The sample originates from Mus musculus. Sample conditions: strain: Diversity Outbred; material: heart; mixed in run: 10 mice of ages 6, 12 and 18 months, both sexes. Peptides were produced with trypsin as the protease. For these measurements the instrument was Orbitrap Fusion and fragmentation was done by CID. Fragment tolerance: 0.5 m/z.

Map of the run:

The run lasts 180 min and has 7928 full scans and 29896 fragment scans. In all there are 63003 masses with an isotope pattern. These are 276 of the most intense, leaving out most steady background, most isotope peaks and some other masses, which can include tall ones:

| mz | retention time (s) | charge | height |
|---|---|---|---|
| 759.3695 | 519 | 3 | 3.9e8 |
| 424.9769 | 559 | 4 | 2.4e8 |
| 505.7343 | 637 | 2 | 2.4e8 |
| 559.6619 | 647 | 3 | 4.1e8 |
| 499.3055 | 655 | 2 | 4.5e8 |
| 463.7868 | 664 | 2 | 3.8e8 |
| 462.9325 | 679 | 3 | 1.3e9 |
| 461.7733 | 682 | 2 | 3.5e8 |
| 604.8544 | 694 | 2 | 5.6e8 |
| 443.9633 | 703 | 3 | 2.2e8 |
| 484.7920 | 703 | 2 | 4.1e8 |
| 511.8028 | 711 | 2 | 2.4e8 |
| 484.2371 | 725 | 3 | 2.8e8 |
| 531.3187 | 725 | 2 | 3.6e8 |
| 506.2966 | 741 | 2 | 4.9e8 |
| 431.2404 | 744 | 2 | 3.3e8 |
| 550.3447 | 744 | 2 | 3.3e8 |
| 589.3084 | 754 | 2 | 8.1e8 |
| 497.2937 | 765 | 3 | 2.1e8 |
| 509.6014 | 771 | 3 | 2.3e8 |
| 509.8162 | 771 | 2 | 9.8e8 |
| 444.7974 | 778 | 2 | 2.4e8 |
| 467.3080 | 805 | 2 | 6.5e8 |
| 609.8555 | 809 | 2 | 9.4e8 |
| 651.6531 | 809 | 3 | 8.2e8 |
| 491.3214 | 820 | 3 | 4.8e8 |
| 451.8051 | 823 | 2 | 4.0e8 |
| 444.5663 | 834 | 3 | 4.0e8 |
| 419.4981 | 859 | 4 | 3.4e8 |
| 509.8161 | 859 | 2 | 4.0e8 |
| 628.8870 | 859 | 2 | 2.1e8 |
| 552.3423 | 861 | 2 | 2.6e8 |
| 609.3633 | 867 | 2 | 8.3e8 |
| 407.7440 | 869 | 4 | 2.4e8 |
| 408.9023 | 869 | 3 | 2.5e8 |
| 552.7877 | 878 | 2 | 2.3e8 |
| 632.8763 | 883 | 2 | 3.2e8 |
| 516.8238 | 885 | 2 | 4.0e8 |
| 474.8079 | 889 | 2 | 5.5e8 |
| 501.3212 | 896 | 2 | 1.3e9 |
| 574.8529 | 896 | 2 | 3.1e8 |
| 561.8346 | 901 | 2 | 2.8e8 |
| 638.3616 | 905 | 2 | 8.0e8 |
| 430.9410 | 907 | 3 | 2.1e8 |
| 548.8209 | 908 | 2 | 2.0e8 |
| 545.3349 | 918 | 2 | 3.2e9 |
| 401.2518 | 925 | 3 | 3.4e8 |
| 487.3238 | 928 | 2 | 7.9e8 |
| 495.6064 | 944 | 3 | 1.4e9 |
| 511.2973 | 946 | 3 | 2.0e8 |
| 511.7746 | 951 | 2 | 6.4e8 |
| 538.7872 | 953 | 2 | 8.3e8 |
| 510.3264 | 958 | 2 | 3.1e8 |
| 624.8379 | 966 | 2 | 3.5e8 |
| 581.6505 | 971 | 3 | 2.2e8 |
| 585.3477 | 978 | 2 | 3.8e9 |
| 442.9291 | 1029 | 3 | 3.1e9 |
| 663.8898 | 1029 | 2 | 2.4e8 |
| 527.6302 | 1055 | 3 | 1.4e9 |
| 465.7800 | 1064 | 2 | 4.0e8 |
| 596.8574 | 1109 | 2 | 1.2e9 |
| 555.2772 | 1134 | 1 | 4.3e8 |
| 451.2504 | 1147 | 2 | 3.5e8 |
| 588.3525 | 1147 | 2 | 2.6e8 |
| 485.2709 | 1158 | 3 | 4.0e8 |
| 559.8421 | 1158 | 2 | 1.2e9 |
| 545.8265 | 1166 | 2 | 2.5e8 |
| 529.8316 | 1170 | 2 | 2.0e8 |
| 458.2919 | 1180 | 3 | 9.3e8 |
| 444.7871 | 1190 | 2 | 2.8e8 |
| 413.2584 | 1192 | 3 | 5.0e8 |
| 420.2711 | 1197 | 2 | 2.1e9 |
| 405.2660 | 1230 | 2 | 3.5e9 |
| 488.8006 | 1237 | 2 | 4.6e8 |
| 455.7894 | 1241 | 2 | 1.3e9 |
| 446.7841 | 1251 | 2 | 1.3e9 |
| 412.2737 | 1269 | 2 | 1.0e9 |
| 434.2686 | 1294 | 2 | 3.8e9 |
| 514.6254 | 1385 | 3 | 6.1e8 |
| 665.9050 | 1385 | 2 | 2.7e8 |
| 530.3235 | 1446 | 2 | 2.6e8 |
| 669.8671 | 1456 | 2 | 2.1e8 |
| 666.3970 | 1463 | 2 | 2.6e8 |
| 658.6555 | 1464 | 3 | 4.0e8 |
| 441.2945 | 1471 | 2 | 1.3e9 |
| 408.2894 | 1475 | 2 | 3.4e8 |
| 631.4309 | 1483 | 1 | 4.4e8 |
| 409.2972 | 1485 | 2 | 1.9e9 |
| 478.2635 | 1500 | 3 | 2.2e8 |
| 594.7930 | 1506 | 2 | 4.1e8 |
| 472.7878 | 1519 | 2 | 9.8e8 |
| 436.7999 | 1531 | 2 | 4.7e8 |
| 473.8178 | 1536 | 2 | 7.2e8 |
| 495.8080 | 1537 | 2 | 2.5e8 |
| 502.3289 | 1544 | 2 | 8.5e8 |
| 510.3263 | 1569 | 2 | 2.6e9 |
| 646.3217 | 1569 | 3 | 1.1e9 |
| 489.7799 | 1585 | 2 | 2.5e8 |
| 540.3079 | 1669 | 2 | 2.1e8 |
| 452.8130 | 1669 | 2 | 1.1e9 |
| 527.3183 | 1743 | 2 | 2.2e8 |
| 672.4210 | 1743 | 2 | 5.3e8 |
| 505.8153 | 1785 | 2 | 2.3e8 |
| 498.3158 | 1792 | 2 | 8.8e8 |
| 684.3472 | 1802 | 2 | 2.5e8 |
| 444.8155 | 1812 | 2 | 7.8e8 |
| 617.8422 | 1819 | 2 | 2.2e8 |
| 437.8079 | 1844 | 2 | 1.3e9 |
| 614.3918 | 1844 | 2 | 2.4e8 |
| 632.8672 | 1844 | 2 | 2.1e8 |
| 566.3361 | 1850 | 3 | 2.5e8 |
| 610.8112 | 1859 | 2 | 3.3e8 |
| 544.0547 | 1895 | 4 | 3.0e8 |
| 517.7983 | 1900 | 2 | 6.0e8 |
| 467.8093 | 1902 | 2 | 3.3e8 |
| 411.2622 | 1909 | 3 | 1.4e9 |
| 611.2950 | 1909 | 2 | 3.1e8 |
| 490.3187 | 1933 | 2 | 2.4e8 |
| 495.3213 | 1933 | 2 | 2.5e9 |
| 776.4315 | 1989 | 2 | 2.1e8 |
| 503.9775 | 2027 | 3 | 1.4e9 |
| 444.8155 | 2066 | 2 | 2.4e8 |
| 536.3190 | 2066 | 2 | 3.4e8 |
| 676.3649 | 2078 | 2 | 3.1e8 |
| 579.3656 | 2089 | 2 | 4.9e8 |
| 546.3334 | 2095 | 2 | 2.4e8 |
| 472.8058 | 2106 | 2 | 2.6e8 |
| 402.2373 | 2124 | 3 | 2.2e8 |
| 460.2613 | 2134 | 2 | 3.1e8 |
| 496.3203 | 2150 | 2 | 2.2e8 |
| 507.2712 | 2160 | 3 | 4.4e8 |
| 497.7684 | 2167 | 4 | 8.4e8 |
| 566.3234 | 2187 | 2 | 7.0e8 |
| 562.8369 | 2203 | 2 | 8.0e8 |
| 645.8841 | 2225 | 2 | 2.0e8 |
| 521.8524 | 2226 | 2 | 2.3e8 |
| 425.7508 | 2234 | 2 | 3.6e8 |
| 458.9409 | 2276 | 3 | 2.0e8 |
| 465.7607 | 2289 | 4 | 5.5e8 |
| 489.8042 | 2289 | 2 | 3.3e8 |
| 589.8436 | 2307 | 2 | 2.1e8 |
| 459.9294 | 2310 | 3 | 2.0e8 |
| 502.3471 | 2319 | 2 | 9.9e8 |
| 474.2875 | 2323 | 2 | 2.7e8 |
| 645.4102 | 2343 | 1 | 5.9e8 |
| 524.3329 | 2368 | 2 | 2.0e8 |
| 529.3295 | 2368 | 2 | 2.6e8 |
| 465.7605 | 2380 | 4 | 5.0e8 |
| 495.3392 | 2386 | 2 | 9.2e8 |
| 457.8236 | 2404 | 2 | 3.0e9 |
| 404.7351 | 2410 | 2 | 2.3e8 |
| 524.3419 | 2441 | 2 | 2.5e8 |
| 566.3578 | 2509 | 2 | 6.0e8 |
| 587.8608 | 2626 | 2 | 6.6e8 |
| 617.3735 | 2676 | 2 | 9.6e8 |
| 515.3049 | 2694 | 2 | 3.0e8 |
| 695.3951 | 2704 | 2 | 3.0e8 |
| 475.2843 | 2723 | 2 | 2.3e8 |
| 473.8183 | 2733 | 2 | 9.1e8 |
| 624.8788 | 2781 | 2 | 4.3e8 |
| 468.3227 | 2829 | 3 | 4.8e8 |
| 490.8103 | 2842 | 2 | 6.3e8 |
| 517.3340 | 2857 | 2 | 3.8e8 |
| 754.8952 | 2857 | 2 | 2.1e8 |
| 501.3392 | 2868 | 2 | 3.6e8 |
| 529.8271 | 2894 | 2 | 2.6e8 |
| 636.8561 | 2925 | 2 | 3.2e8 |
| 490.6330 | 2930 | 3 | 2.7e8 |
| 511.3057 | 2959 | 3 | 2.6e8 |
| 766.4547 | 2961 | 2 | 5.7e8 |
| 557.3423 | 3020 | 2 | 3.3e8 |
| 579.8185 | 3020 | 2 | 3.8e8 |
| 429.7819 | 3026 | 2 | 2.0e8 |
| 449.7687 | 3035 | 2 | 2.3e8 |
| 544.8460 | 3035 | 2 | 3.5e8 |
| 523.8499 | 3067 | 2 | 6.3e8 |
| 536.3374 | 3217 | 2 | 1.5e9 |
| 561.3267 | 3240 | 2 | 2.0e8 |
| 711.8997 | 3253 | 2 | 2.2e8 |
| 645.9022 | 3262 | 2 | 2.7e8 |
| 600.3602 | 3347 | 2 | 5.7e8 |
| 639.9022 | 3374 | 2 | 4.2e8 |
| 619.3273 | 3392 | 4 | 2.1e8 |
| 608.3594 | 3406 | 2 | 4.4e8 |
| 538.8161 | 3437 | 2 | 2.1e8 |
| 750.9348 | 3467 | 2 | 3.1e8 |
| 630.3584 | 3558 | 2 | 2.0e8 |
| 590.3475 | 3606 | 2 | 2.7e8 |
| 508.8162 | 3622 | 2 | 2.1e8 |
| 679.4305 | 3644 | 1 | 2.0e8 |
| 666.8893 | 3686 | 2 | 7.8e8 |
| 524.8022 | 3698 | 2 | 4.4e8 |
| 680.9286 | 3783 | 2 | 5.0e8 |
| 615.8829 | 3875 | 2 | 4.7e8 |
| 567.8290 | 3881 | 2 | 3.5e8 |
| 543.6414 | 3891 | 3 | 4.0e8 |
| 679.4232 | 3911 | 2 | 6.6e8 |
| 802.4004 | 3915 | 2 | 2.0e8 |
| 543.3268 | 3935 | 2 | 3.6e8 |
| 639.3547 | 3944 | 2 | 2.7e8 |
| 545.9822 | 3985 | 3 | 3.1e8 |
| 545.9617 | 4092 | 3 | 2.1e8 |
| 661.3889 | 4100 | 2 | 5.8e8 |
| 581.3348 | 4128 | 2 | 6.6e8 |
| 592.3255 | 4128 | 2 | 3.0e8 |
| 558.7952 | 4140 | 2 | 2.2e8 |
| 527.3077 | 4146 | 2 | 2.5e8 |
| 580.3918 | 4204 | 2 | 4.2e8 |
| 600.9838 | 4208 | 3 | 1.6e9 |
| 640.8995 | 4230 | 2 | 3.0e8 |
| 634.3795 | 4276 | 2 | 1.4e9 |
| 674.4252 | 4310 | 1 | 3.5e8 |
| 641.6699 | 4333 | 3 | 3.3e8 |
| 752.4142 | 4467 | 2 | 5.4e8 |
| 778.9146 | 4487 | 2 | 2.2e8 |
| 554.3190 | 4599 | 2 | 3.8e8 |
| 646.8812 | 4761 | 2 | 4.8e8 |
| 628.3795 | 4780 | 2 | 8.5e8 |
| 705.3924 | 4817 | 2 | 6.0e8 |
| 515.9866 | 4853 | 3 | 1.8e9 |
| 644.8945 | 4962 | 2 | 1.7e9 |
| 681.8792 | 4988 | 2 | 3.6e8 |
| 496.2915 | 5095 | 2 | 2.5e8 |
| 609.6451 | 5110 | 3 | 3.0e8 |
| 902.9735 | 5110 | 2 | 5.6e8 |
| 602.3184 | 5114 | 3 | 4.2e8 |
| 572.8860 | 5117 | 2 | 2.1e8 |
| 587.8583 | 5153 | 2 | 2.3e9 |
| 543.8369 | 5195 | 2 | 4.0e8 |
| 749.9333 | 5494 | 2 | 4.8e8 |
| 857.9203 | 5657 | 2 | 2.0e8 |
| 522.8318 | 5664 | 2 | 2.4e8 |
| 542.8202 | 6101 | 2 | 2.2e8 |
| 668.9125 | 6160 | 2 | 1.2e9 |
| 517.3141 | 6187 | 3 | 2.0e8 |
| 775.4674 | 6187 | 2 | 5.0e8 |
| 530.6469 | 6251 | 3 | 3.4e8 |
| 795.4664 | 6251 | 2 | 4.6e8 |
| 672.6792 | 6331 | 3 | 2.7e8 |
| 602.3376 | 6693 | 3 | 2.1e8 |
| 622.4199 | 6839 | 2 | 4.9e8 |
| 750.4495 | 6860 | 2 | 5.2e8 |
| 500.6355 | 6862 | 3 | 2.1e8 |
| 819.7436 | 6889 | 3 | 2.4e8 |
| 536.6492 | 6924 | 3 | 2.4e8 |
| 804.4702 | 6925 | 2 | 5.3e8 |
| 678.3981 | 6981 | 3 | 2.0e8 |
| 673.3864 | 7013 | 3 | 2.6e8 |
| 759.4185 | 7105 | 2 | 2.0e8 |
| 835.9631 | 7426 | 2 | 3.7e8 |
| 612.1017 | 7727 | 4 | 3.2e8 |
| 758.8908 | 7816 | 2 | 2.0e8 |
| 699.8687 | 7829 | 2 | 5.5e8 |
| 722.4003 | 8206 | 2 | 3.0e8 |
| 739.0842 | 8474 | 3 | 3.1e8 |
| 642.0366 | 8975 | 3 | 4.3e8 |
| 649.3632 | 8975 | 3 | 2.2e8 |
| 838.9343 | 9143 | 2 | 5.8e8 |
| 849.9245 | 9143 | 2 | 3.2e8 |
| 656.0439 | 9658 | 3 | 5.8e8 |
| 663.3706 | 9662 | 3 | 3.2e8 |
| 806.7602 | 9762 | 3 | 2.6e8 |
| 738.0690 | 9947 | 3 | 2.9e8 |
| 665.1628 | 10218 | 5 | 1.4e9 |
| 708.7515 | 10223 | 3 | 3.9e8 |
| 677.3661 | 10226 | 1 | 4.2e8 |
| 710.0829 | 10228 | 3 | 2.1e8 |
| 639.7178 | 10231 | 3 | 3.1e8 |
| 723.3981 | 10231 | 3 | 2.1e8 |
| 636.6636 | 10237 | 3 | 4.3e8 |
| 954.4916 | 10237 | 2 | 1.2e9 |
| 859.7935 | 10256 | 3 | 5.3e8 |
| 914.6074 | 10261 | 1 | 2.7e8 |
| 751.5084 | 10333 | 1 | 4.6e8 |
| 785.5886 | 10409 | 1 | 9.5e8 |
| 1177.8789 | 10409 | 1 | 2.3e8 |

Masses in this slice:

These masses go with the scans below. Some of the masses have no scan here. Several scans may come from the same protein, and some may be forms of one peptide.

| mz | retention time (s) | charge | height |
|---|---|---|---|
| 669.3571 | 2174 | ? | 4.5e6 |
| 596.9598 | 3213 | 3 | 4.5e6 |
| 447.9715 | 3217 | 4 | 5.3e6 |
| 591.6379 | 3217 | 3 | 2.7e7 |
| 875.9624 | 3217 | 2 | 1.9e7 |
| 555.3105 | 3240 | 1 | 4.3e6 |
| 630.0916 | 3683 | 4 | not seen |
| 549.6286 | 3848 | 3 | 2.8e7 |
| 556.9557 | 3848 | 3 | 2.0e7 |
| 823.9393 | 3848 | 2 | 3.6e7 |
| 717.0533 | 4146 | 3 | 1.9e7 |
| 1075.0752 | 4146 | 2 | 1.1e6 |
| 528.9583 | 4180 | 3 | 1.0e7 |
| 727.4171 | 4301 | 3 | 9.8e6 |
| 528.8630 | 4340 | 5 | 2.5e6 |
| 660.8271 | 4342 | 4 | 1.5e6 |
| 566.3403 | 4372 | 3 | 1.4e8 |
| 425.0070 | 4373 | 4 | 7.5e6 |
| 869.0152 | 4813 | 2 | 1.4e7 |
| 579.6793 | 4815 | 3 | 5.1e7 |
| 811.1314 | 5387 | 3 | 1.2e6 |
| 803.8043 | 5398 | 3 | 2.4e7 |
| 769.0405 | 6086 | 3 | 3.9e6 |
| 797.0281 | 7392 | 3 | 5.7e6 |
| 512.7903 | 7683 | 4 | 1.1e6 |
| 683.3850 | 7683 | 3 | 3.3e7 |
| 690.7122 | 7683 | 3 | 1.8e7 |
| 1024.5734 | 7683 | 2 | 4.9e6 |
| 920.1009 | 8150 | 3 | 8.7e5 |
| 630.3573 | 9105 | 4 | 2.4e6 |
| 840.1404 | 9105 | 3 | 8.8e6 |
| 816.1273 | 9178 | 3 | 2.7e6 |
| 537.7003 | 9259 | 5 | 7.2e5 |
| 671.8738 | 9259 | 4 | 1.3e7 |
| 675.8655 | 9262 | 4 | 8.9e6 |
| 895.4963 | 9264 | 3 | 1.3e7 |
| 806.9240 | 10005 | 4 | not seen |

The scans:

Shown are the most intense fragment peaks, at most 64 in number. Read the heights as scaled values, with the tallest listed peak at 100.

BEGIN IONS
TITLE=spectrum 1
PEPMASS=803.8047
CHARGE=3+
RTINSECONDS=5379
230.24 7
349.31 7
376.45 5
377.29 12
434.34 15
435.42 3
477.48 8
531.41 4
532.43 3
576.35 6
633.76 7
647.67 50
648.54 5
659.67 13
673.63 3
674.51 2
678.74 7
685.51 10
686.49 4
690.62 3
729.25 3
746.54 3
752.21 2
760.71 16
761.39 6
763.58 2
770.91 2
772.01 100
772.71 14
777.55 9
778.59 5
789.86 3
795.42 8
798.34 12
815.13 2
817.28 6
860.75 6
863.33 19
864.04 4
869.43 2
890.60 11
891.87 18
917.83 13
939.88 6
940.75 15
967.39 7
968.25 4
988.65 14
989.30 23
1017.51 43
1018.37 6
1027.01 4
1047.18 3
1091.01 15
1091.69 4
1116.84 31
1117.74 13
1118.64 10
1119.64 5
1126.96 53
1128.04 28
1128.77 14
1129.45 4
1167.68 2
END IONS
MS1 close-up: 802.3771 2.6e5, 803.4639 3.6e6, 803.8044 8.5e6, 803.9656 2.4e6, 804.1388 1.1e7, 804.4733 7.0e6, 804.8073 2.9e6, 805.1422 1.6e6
Candidate: [+229.1629]-FGPPGPPGK[+229.1629]PEISNVTK[+229.1629]
Probability correct: 0.99
Could also be: none
Annotated peaks:
a1 349.31
y1 376.45
b1 377.29
b2 434.34
b2 iso1 435.42
y2 477.48
b3 531.41
b9 2+ 647.67
y15 3+ 659.67
b5 685.51
b5 iso1 686.49
y4 690.62
b11 2+ 760.71
y5 777.55
y5 iso1 778.59
b12 2+ 817.28
b13 2+ 860.75
y12 2+ 863.33
y6 890.60
y13 2+ 891.87
b14 2+ 917.83
y15 2+ 988.65
y16 2+ or b16 2+ 1017.51
y8 1116.84
y8 iso1 1117.74

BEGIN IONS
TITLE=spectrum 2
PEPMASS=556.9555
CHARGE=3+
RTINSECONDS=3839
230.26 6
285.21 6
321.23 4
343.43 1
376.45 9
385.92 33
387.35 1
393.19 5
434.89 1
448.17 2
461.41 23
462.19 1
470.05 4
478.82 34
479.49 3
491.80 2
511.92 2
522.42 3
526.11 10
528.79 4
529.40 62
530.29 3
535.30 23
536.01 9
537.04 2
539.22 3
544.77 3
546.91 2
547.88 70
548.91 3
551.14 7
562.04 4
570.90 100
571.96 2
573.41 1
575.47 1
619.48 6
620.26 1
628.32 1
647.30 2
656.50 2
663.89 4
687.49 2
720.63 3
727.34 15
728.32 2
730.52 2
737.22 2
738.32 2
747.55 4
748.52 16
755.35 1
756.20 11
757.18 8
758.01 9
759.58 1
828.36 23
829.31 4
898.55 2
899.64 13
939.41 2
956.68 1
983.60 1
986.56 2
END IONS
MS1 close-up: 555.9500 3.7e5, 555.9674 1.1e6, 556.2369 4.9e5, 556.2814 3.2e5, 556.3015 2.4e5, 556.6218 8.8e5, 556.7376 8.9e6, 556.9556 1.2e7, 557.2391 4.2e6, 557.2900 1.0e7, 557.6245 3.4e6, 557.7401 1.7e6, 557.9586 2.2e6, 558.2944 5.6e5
Candidate: [+229.1629]-IADASPDEGWK[+229.1629], carrying a sodium ion in place of a proton (+21.982 Da) at an undetermined site
Probability correct: 0.90
Could also be: none
Annotated peaks:
y1 376.45
b7 2+ 461.41
b8 2+ 526.11
b3 529.40
b3 iso1 530.29
y7 2+ 535.30
p-H2O 3+ 551.14
y8 2+ 570.90
y3 619.48
b10 2+ 647.30
y10 2+ 663.89
b5 687.49
y4-H2O 730.52
y4 748.52

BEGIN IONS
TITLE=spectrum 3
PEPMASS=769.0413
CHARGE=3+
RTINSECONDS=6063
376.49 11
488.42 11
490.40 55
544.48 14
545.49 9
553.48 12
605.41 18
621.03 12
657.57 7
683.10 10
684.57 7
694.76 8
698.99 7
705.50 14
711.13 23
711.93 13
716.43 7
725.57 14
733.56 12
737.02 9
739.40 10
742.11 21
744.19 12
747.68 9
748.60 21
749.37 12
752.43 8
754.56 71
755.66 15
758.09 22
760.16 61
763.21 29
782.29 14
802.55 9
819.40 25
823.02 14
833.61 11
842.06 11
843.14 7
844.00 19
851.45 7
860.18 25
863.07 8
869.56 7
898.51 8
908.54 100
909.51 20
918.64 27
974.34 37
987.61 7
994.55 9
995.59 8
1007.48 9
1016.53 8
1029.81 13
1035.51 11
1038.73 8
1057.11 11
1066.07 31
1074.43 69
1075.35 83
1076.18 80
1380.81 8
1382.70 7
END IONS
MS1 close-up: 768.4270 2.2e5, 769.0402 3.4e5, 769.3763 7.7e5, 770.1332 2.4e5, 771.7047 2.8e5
Candidate: [+229.1629]-EEMTVVWNAPEYDGGK[+229.1629], carrying a sodium ion in place of a proton (+21.982 Da) at an undetermined site
Probability correct: 0.90
Could also be: none
Annotated peaks:
y1 376.49
b2 488.42
y3 490.40
y8 2+ 544.48
y10 2+ 694.76
y11 2+ 744.19
p-H2O 3+ 763.21
b5 819.40
y13 2+ 844.00
b13 2+ 908.54
b6 918.64
y15 2+ 974.34
y7 1016.53

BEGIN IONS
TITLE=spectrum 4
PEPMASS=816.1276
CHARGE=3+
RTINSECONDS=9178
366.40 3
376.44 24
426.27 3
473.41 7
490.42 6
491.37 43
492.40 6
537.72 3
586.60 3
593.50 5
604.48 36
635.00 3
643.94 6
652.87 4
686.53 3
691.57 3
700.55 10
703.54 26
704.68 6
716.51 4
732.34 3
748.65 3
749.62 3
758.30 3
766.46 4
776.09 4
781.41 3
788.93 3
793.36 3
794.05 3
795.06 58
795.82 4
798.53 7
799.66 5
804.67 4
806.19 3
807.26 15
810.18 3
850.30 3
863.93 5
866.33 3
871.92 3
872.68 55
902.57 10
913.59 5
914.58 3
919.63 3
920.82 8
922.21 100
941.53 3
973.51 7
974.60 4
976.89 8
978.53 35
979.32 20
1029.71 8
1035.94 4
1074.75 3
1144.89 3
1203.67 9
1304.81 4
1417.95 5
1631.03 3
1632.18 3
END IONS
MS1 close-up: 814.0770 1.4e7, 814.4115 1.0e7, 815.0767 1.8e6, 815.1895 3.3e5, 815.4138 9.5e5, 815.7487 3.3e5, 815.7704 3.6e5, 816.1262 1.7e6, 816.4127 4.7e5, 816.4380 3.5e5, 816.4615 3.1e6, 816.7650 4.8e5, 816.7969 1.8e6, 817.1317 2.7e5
Candidate: [+229.1629]-LTNSAGEATETLNVIVLDK[+229.1629]
Probability correct: 0.99
Could also be: none
Annotated peaks:
y1 376.44
b2-H2O 426.27
y2-H2O 473.41
y2 491.37
y2 iso1 492.40
b10-H2O 2+ 593.50
y3 604.48
b11-H2O 2+ 643.94
b11 2+ 652.87
y4-NH3 686.53
b12-H2O 2+ 700.55
y4 703.54
y4 iso1 704.68
b5 716.51
b13 2+ 766.46
y5-H2O 798.53
b14-H2O 2+ 807.26
b15 2+ 872.68
b7 902.57
b16 2+ 922.21
b8 973.51
b8 iso1 974.60
b17 2+ 978.53
y7 1029.71
b9 1074.75
b10 1203.67
b11 1304.81
b12 1417.95
b14 1631.03
b14 iso1 1632.18

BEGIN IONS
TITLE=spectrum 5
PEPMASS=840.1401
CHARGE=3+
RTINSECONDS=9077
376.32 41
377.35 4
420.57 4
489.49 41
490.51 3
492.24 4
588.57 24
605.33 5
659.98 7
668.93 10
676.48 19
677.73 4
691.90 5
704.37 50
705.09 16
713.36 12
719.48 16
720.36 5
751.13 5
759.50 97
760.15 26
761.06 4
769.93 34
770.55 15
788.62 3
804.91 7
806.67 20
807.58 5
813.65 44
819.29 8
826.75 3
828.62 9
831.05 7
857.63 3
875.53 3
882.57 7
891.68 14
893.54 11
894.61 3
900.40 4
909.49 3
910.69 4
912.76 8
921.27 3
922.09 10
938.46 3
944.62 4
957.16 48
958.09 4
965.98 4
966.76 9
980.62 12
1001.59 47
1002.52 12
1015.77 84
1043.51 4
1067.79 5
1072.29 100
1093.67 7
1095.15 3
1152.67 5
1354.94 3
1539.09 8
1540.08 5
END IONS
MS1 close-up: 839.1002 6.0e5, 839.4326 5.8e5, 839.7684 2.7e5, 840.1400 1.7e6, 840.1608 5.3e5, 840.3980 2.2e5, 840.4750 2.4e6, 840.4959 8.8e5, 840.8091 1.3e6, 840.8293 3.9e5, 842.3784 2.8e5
Candidate: [+229.1629]-ALPQEAAIETTAISSSMVIK[+229.1629]
Probability correct: 0.99
Could also be: none
Annotated peaks:
y1 376.32
y1 iso1 377.35
y2 489.49
y2 iso1 490.51
y3 588.57
b11-H2O 2+ 668.93
b12-H2O 2+ 704.37
b12 2+ 713.36
y4 719.48
y4 iso1 720.36
b13 2+ 769.93
y5-H2O 788.62
y5 806.67
y5 iso1 807.58
b14 2+ 813.65
y6-H2O 875.53
a7 882.57
b16-H2O 2+ 891.68
y6 893.54
y6 iso1 894.61
b7 910.69
b17-H2O 2+ 957.16
b17 2+ 965.98
y7 980.62
b18 2+ 1015.77
b19 2+ 1072.29
y8 1093.67
b9 1152.67

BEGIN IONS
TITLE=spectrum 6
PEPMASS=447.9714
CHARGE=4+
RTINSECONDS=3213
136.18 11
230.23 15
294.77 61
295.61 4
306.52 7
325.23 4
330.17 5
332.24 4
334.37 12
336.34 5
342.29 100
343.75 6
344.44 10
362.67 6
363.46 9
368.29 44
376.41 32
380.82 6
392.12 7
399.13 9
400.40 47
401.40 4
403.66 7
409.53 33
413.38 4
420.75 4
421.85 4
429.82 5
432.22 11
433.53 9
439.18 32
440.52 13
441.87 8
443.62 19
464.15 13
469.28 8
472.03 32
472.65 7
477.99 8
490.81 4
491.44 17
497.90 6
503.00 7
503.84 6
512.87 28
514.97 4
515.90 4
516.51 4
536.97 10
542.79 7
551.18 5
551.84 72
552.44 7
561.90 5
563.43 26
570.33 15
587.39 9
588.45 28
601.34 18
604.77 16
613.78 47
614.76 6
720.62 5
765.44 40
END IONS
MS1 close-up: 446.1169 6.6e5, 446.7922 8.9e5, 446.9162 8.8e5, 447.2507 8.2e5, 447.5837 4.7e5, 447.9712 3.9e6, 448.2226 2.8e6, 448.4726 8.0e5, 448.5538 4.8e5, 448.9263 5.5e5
Candidate: [+229.1629]-IGYSDPSDVPDK[+229.1629], carrying a calcium ion in place of two protons (+37.947 Da) at an undetermined site
Probability correct: 0.90
Could also be: none
Annotated peaks:
imm(Y) 136.18
y3 2+ 294.77
y4 2+ 344.44
y1 376.41
b2 400.40
b2 iso1 401.40
b6 2+ 432.22
p-H2O 4+ 443.62
y2 491.44
y7 2+ 512.87
b8 2+ 551.84
b3 563.43
y8 2+ 570.33
y3 588.45
b9 2+ 601.34
y9 2+ 613.78
b5 765.44

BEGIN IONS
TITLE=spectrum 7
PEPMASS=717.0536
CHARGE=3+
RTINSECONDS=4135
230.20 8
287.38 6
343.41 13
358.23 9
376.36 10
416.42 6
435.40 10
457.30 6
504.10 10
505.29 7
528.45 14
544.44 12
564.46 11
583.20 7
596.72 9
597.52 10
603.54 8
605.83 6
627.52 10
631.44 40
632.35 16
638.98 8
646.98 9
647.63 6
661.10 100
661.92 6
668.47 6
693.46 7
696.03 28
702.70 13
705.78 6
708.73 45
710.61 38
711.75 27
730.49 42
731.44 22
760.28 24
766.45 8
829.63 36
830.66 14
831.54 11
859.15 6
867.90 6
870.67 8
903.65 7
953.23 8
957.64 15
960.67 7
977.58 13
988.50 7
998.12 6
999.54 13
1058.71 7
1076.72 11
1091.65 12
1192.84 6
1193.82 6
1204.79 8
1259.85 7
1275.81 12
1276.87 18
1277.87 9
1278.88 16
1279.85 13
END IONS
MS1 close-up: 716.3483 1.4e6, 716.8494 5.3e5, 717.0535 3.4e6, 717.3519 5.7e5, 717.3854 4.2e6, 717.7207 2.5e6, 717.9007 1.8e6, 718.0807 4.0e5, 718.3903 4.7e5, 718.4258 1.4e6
Candidate: [+229.1629]-RETTSTTWQVVSQAVAR
Probability correct: 0.99
Could also be: none
Annotated peaks:
y4 416.42
b7 2+ 504.10
y5 544.44
y6 631.44
y6 iso1 632.35
b9 2+ 661.10
b10 2+ 710.61
y7 730.49
y7 iso1 731.44
b11 2+ 760.28
y8 829.63
y8 iso1 830.66
y9 957.64
b8 1192.84
b8 iso1 1193.82

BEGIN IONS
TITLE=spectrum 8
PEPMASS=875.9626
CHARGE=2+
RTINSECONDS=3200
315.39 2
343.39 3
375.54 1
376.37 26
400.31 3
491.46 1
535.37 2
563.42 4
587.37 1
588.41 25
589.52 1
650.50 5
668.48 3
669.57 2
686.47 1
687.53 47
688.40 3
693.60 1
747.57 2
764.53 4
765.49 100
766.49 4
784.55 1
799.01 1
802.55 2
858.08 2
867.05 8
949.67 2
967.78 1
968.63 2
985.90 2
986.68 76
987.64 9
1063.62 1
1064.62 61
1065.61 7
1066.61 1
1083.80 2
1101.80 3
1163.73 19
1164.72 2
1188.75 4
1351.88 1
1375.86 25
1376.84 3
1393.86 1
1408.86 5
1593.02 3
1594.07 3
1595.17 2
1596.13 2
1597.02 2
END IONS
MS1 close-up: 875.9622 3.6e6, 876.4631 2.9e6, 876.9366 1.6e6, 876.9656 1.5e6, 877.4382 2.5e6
Compared with scan 6, this peptide measures about 37.95 Da lighter. Shared peaks include scan 6's b2, b3, b5, y1, y2 and y3.
Candidate: [+229.1629]-IGYSDPSDVPDK[+229.1629]
Probability correct: 0.99
Could also be: none
Annotated peaks:
a1 315.39
b1 343.39
y1 376.37
b2 400.31
y2 491.46
a3 535.37
b3 563.42
y3 588.41
y3 iso1 589.52
b4 650.50
y4 687.53
y4 iso1 688.40
b5 765.49
b5 iso1 766.49
y5 802.55
p-H2O 2+ 867.05
b7 949.67
y7-H2O 968.63
y7 986.68
y7 iso1 987.64
b8 1064.62
b8 iso1 1065.61
y8 1101.80
b9 1163.73
b9 iso1 1164.72
y9 1188.75
b11 1375.86
b11 iso1 1376.84
y11 1408.86

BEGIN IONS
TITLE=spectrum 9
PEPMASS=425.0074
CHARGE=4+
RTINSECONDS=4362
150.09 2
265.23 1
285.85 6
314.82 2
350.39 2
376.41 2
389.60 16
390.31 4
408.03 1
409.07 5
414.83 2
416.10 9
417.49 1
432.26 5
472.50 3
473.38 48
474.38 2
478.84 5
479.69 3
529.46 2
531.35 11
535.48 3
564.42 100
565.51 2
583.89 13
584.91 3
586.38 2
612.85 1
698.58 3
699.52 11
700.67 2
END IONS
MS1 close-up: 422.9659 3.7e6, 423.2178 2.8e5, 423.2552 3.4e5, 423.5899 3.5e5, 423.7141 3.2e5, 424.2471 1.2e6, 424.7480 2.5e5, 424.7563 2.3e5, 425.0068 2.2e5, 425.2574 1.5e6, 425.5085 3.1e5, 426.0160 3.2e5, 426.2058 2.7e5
Candidate: [+229.1629]-ALDPLHPPGPPK[+229.1629]
Probability correct: 0.99
Could also be: none
Annotated peaks:
y3 2+ 285.85
y2 473.38
y2 iso1 474.38
b3 529.46
b9 2+ 564.42

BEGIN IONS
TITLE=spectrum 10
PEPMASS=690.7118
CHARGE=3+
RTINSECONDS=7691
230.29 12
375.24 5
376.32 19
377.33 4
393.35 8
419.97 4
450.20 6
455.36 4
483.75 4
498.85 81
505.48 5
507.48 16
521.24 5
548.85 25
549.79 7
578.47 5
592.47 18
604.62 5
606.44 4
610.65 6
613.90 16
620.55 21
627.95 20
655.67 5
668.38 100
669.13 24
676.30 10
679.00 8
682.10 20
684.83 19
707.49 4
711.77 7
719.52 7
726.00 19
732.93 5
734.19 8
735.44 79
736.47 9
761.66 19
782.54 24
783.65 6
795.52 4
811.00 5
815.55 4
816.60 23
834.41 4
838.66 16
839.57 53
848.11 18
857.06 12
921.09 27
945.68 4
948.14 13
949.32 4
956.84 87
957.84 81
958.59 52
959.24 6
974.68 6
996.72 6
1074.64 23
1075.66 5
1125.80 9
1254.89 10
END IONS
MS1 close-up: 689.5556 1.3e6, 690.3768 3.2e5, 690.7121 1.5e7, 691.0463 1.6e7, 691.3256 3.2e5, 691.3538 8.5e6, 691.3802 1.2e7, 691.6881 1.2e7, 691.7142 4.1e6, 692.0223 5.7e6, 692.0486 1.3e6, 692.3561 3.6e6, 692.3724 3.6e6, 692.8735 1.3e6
Candidate: unidentified

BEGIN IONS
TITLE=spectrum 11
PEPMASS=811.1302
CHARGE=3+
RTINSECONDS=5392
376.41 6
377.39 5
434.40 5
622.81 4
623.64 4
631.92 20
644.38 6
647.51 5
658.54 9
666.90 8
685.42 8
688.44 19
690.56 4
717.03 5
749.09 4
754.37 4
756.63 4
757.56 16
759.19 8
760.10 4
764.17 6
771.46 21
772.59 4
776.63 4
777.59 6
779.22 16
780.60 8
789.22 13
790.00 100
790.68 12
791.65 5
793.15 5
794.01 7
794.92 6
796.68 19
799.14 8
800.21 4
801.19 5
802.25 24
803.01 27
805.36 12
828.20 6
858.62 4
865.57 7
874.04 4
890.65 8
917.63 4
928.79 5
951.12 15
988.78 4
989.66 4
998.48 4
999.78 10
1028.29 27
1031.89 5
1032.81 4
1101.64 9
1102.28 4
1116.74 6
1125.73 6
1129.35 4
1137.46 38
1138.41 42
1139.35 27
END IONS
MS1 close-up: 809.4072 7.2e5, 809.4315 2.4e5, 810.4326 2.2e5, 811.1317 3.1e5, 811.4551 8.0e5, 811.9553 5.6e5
Relative to scan 1, the neutral mass is about 21.98 Da heavier. The peaks in common include scan 1's b2, b5, b9 2+, y1, y4, y5 and y6. Moved by the same mass, divided by the ion's charge: that scan's b11 2+ to 771.46, b12 2+ to 828.20, y8 to 1138.41, y12 2+ to 874.04, y15 2+ to 999.78.
Candidate: [+229.1629]-FGPPGPPGK[+229.1629]PEISNVTK[+229.1629] + a sodium ion in place of a proton (+21.982 Da) (site open)
Probability correct: 0.90
Could also be: none
Annotated peaks:
y1 376.41
b2 434.40
b9 2+ 647.51
y15 3+ 666.90
b5 685.42
y4 690.56
b11 2+ 771.46
y5 777.59
p-H2O 3+ 805.36
b12 2+ 828.20
y12 2+ 874.04
y6 890.65
y14 2+ 951.12
y15 2+ 999.78
y16 2+ 1028.29
y8 1138.41
y8 iso1 1139.35

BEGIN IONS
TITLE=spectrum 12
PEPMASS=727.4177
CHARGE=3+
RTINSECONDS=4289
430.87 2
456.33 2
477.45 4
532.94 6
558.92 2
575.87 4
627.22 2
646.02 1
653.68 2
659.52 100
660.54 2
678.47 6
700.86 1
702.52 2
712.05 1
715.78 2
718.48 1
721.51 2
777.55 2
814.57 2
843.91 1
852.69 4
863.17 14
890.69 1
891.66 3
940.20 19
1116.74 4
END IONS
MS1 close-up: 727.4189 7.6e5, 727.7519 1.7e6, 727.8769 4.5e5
Against scan 1, this peptide measures about 229.16 Da lighter. The peaks in common include scan 1's y2, y5, y8, y12 2+, y13 2+ and y15 3+. Moved by the same mass, divided by the ion's charge: that scan's b5 to 456.33, b9 2+ to 532.94, b12 2+ to 702.52.
Candidate: FGPPGPPGK[+229.1629]PEISNVTK[+229.1629]
Probability correct: 0.99
Could also be: none
Annotated peaks:
b5 456.33
y2 477.45
b9 2+ 532.94
y12 3+ 575.87
y14 3+ 627.22
y15 3+ 659.52
b12 2+ 702.52
p-H2O 3+ 721.51
y5 777.55
y11 2+ 814.57
b15 2+ 852.69
y12 2+ 863.17
y13 2+ 891.66
y14 2+ 940.20
y8 1116.74

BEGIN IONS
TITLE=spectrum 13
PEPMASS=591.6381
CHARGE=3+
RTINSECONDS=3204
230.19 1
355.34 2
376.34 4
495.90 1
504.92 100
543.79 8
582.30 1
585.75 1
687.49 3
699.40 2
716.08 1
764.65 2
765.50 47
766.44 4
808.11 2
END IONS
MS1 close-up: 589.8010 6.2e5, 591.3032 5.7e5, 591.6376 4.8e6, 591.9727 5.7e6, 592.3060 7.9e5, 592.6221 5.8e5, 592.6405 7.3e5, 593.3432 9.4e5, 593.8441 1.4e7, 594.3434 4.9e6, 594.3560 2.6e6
Candidate: [+229.1629]-IGYSDPSDVPDK[+229.1629] and a sodium ion in place of a proton (+21.982 Da), position not fixed by the fragments
Probability correct: 0.40
Could also be: none
Annotated peaks:
y1 376.34
y7 2+ 504.92
b8 2+ 543.79
b5 765.50
b5 iso1 766.44

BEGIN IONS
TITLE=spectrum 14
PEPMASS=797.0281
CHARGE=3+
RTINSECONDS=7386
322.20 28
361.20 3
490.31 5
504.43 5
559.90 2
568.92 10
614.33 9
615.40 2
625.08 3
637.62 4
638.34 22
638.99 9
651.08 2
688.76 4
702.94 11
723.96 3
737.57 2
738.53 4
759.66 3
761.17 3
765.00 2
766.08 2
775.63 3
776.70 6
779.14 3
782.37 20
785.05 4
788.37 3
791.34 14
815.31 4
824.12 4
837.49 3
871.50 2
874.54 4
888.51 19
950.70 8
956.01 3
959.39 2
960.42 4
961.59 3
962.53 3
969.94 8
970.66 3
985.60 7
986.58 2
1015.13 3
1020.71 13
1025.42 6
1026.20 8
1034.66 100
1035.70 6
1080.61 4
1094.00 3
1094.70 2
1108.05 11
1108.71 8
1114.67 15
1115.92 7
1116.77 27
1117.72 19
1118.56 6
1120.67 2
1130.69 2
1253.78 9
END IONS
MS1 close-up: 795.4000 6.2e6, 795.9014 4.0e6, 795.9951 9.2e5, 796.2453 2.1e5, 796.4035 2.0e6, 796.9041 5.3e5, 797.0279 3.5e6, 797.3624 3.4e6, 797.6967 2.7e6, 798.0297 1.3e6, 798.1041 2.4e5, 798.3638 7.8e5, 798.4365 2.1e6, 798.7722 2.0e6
Candidate: [+229.1629]-MEFTVTSLDENQEYEFR and a sodium ion in place of a proton (+21.982 Da), position not fixed by the fragments
Probability correct: 0.90
Could also be: none
Annotated peaks:
y2 322.20
b1 361.20
b2 490.31
y4 614.33
y4 iso1 615.40
b9 2+ 638.34
b10 2+ 702.94
b4 738.53
p-H2O 3+ 791.34
b12 2+ 824.12
b5 837.49
y6 871.50
b13 2+ 888.51
y15 2+ 950.70
b14 2+ 969.94
y7 985.60
y7 iso1 986.58
y16 2+ 1015.13
b15 2+ 1034.66
b16 2+ 1108.05
y8 1114.67
b8-H2O 1120.67

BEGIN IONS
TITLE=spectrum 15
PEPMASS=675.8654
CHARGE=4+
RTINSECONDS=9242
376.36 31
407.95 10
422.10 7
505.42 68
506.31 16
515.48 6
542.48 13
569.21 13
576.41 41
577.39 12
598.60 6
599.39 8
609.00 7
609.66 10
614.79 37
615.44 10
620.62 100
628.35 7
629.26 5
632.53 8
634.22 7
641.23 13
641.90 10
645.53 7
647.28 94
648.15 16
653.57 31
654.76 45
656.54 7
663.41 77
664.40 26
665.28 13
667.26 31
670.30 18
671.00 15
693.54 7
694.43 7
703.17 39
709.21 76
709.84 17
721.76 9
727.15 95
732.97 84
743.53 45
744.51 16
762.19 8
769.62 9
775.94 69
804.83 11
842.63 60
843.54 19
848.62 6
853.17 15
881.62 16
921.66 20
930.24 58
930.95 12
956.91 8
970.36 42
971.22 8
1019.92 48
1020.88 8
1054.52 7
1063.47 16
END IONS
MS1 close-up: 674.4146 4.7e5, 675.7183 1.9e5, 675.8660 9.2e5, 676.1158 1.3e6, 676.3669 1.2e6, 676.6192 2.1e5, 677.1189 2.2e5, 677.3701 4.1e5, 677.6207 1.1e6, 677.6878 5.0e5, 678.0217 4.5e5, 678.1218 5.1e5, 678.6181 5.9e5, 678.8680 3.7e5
Candidate: [+229.1629]-VSVLDVPGPPGPIEISNVSAEK[+229.1629], carrying a calcium ion in place of two protons (+37.947 Da) at an undetermined site
Probability correct: 0.90
Could also be: none
Annotated peaks:
y1 376.36
y2 505.42
y2 iso1 506.31
b3 515.48
y3 576.41
y3 iso1 577.39
b11-H2O 2+ 615.44
b4 628.35
y4-H2O 645.53
y4 663.41
y4 iso1 664.40
b5 743.53
y13 2+ 804.83
b6 842.63
b6 iso1 843.54
y14 2+ 853.17
y15 2+ 881.62
y16 2+ 930.24
b17 2+ 970.36
b18 2+ 1019.92
b19 2+ 1063.47

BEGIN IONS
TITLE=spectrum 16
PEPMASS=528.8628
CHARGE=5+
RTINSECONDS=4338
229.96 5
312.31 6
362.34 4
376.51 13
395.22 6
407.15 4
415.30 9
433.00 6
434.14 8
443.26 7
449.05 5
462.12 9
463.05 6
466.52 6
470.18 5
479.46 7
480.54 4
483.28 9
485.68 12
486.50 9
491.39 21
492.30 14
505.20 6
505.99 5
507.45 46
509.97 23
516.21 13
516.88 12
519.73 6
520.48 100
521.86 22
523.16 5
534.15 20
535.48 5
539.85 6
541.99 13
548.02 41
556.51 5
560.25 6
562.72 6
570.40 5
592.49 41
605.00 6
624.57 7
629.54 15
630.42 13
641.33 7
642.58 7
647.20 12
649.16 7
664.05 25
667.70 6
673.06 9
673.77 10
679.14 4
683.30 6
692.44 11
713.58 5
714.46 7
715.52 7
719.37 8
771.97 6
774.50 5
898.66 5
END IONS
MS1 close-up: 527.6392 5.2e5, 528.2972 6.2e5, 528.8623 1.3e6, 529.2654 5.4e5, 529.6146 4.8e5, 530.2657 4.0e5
Candidate: [+229.1629]-NAAHEDGGIYSLTVENPAGTK[+229.1629] with a calcium ion in place of two protons (+37.947 Da) (unlocalised)
Probability correct: 0.90
Could also be: none
Annotated peaks:
y1 376.51
b2 415.30
b8 2+ 491.39
y8 2+ 541.99
b9 2+ 548.02
y9 2+ 592.49
b10 2+ 629.54
y10 2+ 649.16
b11-H2O 2+ 664.05
b11 2+ 673.06
y11 2+ 692.44

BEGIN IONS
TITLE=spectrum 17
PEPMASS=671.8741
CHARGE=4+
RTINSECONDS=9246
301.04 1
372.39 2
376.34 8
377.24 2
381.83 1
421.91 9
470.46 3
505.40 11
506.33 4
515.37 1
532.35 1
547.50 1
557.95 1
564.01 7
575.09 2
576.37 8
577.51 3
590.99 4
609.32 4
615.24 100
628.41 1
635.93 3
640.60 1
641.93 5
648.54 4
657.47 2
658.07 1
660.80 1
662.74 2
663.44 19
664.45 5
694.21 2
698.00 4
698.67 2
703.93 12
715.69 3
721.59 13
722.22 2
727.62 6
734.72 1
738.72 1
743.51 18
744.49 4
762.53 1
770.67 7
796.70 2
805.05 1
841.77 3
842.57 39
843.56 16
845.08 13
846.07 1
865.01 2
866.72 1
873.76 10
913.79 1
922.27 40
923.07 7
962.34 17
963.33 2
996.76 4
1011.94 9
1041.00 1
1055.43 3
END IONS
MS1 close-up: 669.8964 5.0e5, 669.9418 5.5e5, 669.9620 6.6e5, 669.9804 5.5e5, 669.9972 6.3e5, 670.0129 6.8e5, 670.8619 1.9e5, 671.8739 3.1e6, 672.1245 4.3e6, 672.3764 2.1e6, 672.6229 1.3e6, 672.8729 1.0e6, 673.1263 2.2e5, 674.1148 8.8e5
Against scan 15, this peptide measures about 15.97 Da lighter. Recurring here: that scan's b5, b6, y1, y2, y3 and y4. Shifted by that mass, divided by the ion's charge: that scan's b17 2+ to 962.34, b18 2+ to 1011.94, y14 2+ to 845.08, y15 2+ to 873.76, y16 2+ to 922.27.
Candidate: [+229.1629]-VSVLDVPGPPGPIEISNVSAEK[+229.1629] plus a sodium ion in place of a proton (+21.982 Da), site not determined
Probability correct: 0.90
Could also be: none
Annotated peaks:
y1 376.34
y1 iso1 377.24
b6 2+ 421.91
y2 505.40
y2 iso1 506.33
y3 576.37
y3 iso1 577.51
b11-H2O 2+ 615.24
y4 663.44
y4 iso1 664.45
b5 743.51
b6 842.57
b6 iso1 843.56
y14 2+ 845.08
y15 2+ 873.76
y16 2+ 922.27
b17 2+ 962.34
b8 996.76
b18 2+ 1011.94

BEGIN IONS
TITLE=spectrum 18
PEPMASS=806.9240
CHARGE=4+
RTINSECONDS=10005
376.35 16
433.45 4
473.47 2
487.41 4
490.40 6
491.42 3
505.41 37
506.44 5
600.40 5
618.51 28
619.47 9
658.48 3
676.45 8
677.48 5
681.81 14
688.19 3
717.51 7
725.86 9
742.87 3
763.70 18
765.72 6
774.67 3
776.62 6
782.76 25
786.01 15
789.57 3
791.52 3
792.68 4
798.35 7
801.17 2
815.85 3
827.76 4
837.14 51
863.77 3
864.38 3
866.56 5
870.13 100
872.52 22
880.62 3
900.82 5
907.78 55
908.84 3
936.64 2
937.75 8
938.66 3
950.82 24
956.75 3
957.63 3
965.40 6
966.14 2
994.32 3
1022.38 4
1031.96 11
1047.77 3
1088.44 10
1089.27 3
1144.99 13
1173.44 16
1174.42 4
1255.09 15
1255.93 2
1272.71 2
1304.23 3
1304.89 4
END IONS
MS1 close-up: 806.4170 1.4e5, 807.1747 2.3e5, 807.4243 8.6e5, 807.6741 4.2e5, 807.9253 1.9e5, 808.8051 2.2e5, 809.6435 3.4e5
Candidate: [+229.1629]-DSM[+15.9949]IVVWERPASDGGSEILGYVLEK[+229.1629]
Probability correct: 0.98
Could also be: none
Annotated peaks:
y1 376.35
y2-H2O 487.41
y2 505.41
y2 iso1 506.44
y3 618.51
y3 iso1 619.47
y4 717.51
b5 791.52
b13 2+ 866.56
b6-H2O 872.52
y5 880.62
y6 937.75
y6 iso1 938.66
b17 2+ 1031.96
b18 2+ 1088.44
b19 2+ 1144.99
b20 2+ 1173.44
b21 2+ 1255.09
b22 2+ 1304.23

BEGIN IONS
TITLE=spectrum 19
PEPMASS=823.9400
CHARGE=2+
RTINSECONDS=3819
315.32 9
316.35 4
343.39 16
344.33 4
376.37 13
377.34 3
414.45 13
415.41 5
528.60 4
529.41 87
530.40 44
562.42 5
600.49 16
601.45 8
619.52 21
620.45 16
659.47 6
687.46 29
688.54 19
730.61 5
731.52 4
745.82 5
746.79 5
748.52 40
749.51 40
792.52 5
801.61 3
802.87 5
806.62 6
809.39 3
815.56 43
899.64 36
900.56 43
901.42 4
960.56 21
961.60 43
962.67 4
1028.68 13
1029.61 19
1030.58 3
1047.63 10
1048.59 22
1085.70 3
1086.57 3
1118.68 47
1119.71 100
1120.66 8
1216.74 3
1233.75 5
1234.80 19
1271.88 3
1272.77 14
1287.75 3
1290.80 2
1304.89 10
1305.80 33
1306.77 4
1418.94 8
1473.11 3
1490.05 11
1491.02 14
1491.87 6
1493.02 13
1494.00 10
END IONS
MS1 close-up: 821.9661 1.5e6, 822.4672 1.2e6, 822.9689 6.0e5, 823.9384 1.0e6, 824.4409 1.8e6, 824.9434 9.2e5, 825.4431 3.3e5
Against scan 2, the neutral mass is about 21.98 Da lighter. Shared peaks include scan 2's b3, b5, y1, y3 and y4.
Candidate: [+229.1629]-IADASPDEGWK[+229.1629]
Probability correct: 0.99
Could also be: none
Annotated peaks:
a1 315.32
b1 343.39
y1 376.37
y1 iso1 377.34
b2 414.45
b3 529.41
y2 562.42
b4 600.49
y3 619.52
a5 659.47
b5 687.46
y4-H2O 730.61
y4 748.52
b7 899.64
y6 960.56
b8 1028.68
y7-H2O 1029.61
y7 1047.63
b9 1085.70
y8 1118.68
y9-NH3 1216.74
y9 1233.75
b10 1271.88
y10-NH3 1287.75
y10 1304.89

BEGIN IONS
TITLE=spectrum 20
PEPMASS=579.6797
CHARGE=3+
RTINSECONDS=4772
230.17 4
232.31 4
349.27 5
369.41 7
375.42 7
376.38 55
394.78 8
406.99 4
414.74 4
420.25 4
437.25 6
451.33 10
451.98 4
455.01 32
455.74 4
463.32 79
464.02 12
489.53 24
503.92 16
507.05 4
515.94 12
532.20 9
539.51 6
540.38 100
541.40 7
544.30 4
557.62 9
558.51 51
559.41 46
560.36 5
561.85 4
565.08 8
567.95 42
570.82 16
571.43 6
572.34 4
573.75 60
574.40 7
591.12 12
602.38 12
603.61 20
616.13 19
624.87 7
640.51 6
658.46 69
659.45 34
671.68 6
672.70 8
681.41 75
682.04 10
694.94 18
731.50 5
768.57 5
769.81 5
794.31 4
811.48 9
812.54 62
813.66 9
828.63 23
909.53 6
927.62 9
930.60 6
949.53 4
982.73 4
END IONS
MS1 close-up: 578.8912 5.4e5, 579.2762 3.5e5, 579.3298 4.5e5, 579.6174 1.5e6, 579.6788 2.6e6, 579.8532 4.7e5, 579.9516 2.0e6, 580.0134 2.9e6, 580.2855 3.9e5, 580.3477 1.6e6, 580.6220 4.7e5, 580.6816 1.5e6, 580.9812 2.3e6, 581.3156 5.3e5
Candidate: [+229.1629]-VLDTPGPPQNLK[+229.1629]
Probability correct: 0.99
Could also be: none
Annotated peaks:
y1 376.38
b6 2+ 406.99
y6 2+ 463.32
y2 489.53
b8 2+ 503.92
b3-H2O 539.51
y8 2+ 540.38
b9 2+ 567.95
p-H2O 3+ 573.75
y9 2+ 591.12
y3 603.61
b10-H2O 2+ 616.13
b4-H2O 640.51
b4 658.46
b4 iso1 659.45
b11-H2O 2+ 672.70
b11 2+ 681.41
y4 731.50
b6 812.54
b6 iso1 813.66
y5 828.63
b7 909.53
y7 982.73

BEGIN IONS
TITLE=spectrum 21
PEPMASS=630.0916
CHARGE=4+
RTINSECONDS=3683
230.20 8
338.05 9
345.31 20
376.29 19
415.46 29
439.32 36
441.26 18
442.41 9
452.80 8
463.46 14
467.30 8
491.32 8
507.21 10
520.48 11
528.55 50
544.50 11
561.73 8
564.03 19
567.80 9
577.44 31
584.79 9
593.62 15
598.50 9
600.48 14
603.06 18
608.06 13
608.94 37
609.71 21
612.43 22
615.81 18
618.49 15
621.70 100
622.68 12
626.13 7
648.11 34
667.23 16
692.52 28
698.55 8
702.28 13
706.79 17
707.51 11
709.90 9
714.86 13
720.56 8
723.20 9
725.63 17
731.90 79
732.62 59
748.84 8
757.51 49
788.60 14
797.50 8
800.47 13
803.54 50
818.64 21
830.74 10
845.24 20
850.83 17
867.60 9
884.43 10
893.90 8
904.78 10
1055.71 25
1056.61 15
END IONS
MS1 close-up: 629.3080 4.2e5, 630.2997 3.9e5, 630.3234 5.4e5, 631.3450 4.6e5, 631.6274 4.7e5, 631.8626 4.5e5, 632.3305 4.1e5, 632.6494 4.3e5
Candidate: [+229.1629]-N[+0.9840]SVSLSWTK[+229.1629]PEHDGGSK[+229.1629]
Probability correct: 0.95
Could also be: none
Annotated peaks:
b1 345.31
y1 376.29
y6 2+ or b2-NH3 415.46
y2 463.46
y3 520.48
y8 2+ 528.55
y4 577.44
b4-H2O 600.48
b4 618.49
b13 3+ 648.11
y5 692.52
b9-H2O 2+ 723.20
b9 2+ 731.90
y10 2+ 757.51
b6-H2O 800.47
b6 818.64
b11 2+ 845.24
y11 2+ 850.83
y12 2+ 893.90
b12-H2O 2+ 904.78
y8 1055.71
y8 iso1 1056.61

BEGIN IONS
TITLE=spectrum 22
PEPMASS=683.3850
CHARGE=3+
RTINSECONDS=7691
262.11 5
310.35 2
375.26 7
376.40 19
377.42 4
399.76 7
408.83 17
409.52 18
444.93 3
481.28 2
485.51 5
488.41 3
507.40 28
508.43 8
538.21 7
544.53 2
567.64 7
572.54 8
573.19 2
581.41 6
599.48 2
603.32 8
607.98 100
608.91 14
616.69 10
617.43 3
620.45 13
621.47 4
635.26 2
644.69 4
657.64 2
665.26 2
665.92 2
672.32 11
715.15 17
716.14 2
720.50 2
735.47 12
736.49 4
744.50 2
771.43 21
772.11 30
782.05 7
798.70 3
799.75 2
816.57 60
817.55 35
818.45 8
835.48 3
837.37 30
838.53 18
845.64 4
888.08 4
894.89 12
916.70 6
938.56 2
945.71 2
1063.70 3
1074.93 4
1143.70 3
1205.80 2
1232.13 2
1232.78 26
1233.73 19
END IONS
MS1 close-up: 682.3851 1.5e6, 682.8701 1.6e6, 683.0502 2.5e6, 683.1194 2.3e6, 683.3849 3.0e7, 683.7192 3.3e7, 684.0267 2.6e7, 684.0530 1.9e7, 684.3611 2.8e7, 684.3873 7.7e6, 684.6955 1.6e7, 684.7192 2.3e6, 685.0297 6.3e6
Candidate: [+229.1629]-YGVGEPLESAPVLMK[+229.1629]
Probability correct: 0.99
Could also be: none
Annotated peaks:
y1 376.40
y1 iso1 377.42
y5 2+ 408.83
y2 507.40
y2 iso1 508.43
b9-H2O 2+ 572.54
b9 2+ 581.41
b10-H2O 2+ 607.98
b10 2+ 616.69
y3 620.45
y3 iso1 621.47
y10 2+ 657.64
b12 2+ 715.15
b5 735.47
b5 iso1 736.49
b13 2+ 771.43
y5 816.57
y5 iso1 817.55
b14 2+ 837.37
b7 945.71
b9-H2O 1143.70
b10 1232.78
b10 iso1 1233.73

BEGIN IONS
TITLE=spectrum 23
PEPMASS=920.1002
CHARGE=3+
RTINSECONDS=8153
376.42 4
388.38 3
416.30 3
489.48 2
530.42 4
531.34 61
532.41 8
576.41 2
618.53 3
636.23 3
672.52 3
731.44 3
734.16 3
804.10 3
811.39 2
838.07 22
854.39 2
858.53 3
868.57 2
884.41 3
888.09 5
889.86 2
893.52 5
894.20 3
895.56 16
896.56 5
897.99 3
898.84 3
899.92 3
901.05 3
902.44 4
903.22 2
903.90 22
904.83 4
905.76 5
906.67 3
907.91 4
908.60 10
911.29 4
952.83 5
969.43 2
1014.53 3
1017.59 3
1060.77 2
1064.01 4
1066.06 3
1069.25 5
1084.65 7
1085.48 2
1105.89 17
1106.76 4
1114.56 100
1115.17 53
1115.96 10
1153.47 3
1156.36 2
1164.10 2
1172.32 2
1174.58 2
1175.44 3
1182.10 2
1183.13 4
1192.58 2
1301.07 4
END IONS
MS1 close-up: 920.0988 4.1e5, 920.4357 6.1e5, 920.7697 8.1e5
Candidate: [+229.1629]-WDPPEDDGGC[+57.0215]EIQNYILEK[+229.1629] + a sodium ion in place of a proton (+21.982 Da) (site open)
Probability correct: 0.90
Could also be: none
Annotated peaks:
y1 376.42
a1 388.38
b1 416.30
b2 531.34
b2 iso1 532.41
y3 618.53
y12 2+ 838.07
b5 854.39
y13 2+ 895.56
b6 969.43
b15 2+ 1014.53
y15 2+ 1017.59
y16 2+ 1066.06
b7 1084.65
b7 iso1 1085.48
y17-H2O 2+ 1105.89
y17 2+ 1114.56
y18 2+ 1172.32

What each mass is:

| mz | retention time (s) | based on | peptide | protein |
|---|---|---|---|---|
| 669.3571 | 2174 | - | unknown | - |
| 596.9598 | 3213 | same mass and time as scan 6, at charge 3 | [+229.1629]-IGYSDPSDVPDK[+229.1629] with a calcium ion in place of two protons (+37.947 Da); the site is not settled | Ttn |
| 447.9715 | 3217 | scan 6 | [+229.1629]-IGYSDPSDVPDK[+229.1629] with a calcium ion in place of two protons (+37.947 Da); the site is not settled | Ttn |
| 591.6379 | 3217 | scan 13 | [+229.1629]-IGYSDPSDVPDK[+229.1629] with a sodium ion in place of a proton (+21.982 Da) (unlocalised) (only a guess) | Ttn, if the peptide is right |
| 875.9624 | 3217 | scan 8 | [+229.1629]-IGYSDPSDVPDK[+229.1629] | Ttn |
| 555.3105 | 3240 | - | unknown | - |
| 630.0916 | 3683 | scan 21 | [+229.1629]-N[+0.9840]SVSLSWTK[+229.1629]PEHDGGSK[+229.1629] | Ttn |
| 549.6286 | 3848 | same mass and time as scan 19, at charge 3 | [+229.1629]-IADASPDEGWK[+229.1629] | Ttn |
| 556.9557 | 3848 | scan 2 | [+229.1629]-IADASPDEGWK[+229.1629] with a sodium ion in place of a proton (+21.982 Da); the site is not settled | Ttn |
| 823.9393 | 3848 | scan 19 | [+229.1629]-IADASPDEGWK[+229.1629] | Ttn |
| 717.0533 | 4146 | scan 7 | [+229.1629]-RETTSTTWQVVSQAVAR | Ttn |
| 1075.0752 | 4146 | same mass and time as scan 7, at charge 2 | [+229.1629]-RETTSTTWQVVSQAVAR | Ttn |
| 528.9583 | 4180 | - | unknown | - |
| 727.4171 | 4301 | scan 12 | FGPPGPPGK[+229.1629]PEISNVTK[+229.1629] | Ttn |
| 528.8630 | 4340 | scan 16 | [+229.1629]-NAAHEDGGIYSLTVENPAGTK[+229.1629] plus a calcium ion in place of two protons (+37.947 Da), site not determined | Ttn |
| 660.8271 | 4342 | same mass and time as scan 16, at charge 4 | [+229.1629]-NAAHEDGGIYSLTVENPAGTK[+229.1629] with a calcium ion in place of two protons (+37.947 Da) (unlocalised) | Ttn |
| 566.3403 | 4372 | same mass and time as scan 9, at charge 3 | [+229.1629]-ALDPLHPPGPPK[+229.1629] | Ttn |
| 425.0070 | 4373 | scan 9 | [+229.1629]-ALDPLHPPGPPK[+229.1629] | Ttn |
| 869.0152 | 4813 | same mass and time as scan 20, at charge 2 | [+229.1629]-VLDTPGPPQNLK[+229.1629] | Ttn |
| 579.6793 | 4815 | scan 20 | [+229.1629]-VLDTPGPPQNLK[+229.1629] | Ttn |
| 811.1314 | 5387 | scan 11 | [+229.1629]-FGPPGPPGK[+229.1629]PEISNVTK[+229.1629] with a sodium ion in place of a proton (+21.982 Da) (unlocalised) | Ttn |
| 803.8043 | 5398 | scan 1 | [+229.1629]-FGPPGPPGK[+229.1629]PEISNVTK[+229.1629] | Ttn |
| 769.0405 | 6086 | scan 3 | [+229.1629]-EEMTVVWNAPEYDGGK[+229.1629] + a sodium ion in place of a proton (+21.982 Da) (site open) | Ttn |
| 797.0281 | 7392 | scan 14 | [+229.1629]-MEFTVTSLDENQEYEFR with a sodium ion in place of a proton (+21.982 Da) (unlocalised) | Ttn |
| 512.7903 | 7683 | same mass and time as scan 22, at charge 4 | [+229.1629]-YGVGEPLESAPVLMK[+229.1629] | Ttn |
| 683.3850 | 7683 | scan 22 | [+229.1629]-YGVGEPLESAPVLMK[+229.1629] | Ttn |
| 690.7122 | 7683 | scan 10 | unknown | - |
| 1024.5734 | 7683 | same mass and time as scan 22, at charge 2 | [+229.1629]-YGVGEPLESAPVLMK[+229.1629] | Ttn |
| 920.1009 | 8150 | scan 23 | [+229.1629]-WDPPEDDGGC[+57.0215]EIQNYILEK[+229.1629] with a sodium ion in place of a proton (+21.982 Da) (unlocalised) | Ttn |
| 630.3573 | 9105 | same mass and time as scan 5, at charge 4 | [+229.1629]-ALPQEAAIETTAISSSMVIK[+229.1629] | Ttn |
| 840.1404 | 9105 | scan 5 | [+229.1629]-ALPQEAAIETTAISSSMVIK[+229.1629] | Ttn |
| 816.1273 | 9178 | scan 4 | [+229.1629]-LTNSAGEATETLNVIVLDK[+229.1629] | Ttn |
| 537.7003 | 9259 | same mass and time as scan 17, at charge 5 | [+229.1629]-VSVLDVPGPPGPIEISNVSAEK[+229.1629] with a sodium ion in place of a proton (+21.982 Da) (unlocalised) | Ttn |
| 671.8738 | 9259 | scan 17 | [+229.1629]-VSVLDVPGPPGPIEISNVSAEK[+229.1629] with a sodium ion in place of a proton (+21.982 Da) (unlocalised) | Ttn |
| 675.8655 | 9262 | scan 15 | [+229.1629]-VSVLDVPGPPGPIEISNVSAEK[+229.1629] plus a calcium ion in place of two protons (+37.947 Da), site not determined | Ttn |
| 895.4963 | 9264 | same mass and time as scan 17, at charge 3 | [+229.1629]-VSVLDVPGPPGPIEISNVSAEK[+229.1629] with a sodium ion in place of a proton (+21.982 Da) (unlocalised) | Ttn |
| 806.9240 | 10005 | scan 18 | [+229.1629]-DSM[+15.9949]IVVWERPASDGGSEILGYVLEK[+229.1629] | Ttn |

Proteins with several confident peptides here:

- Scans 1, 2, 3, 4, 5, 6, 7, 8, 9, 11, 12, 14, 15, 16, 17, 18, 19, 20, 21, 22 and 23: 16 peptides of Titin (Ttn, A2ASS6). These scans cover residues 18353-18372, 19067-19087, 19192-19203, 20106-20124, 20199-20214, 20328-20338, 20349-20365, 21459-21470, 22256-22277, 22358-22374, 23737-23748, 24011-24029, 24540-24564, 24934-24950, 25588-25602 and 27316-27332 of its 35213 residues. Scan 13 may belong here too.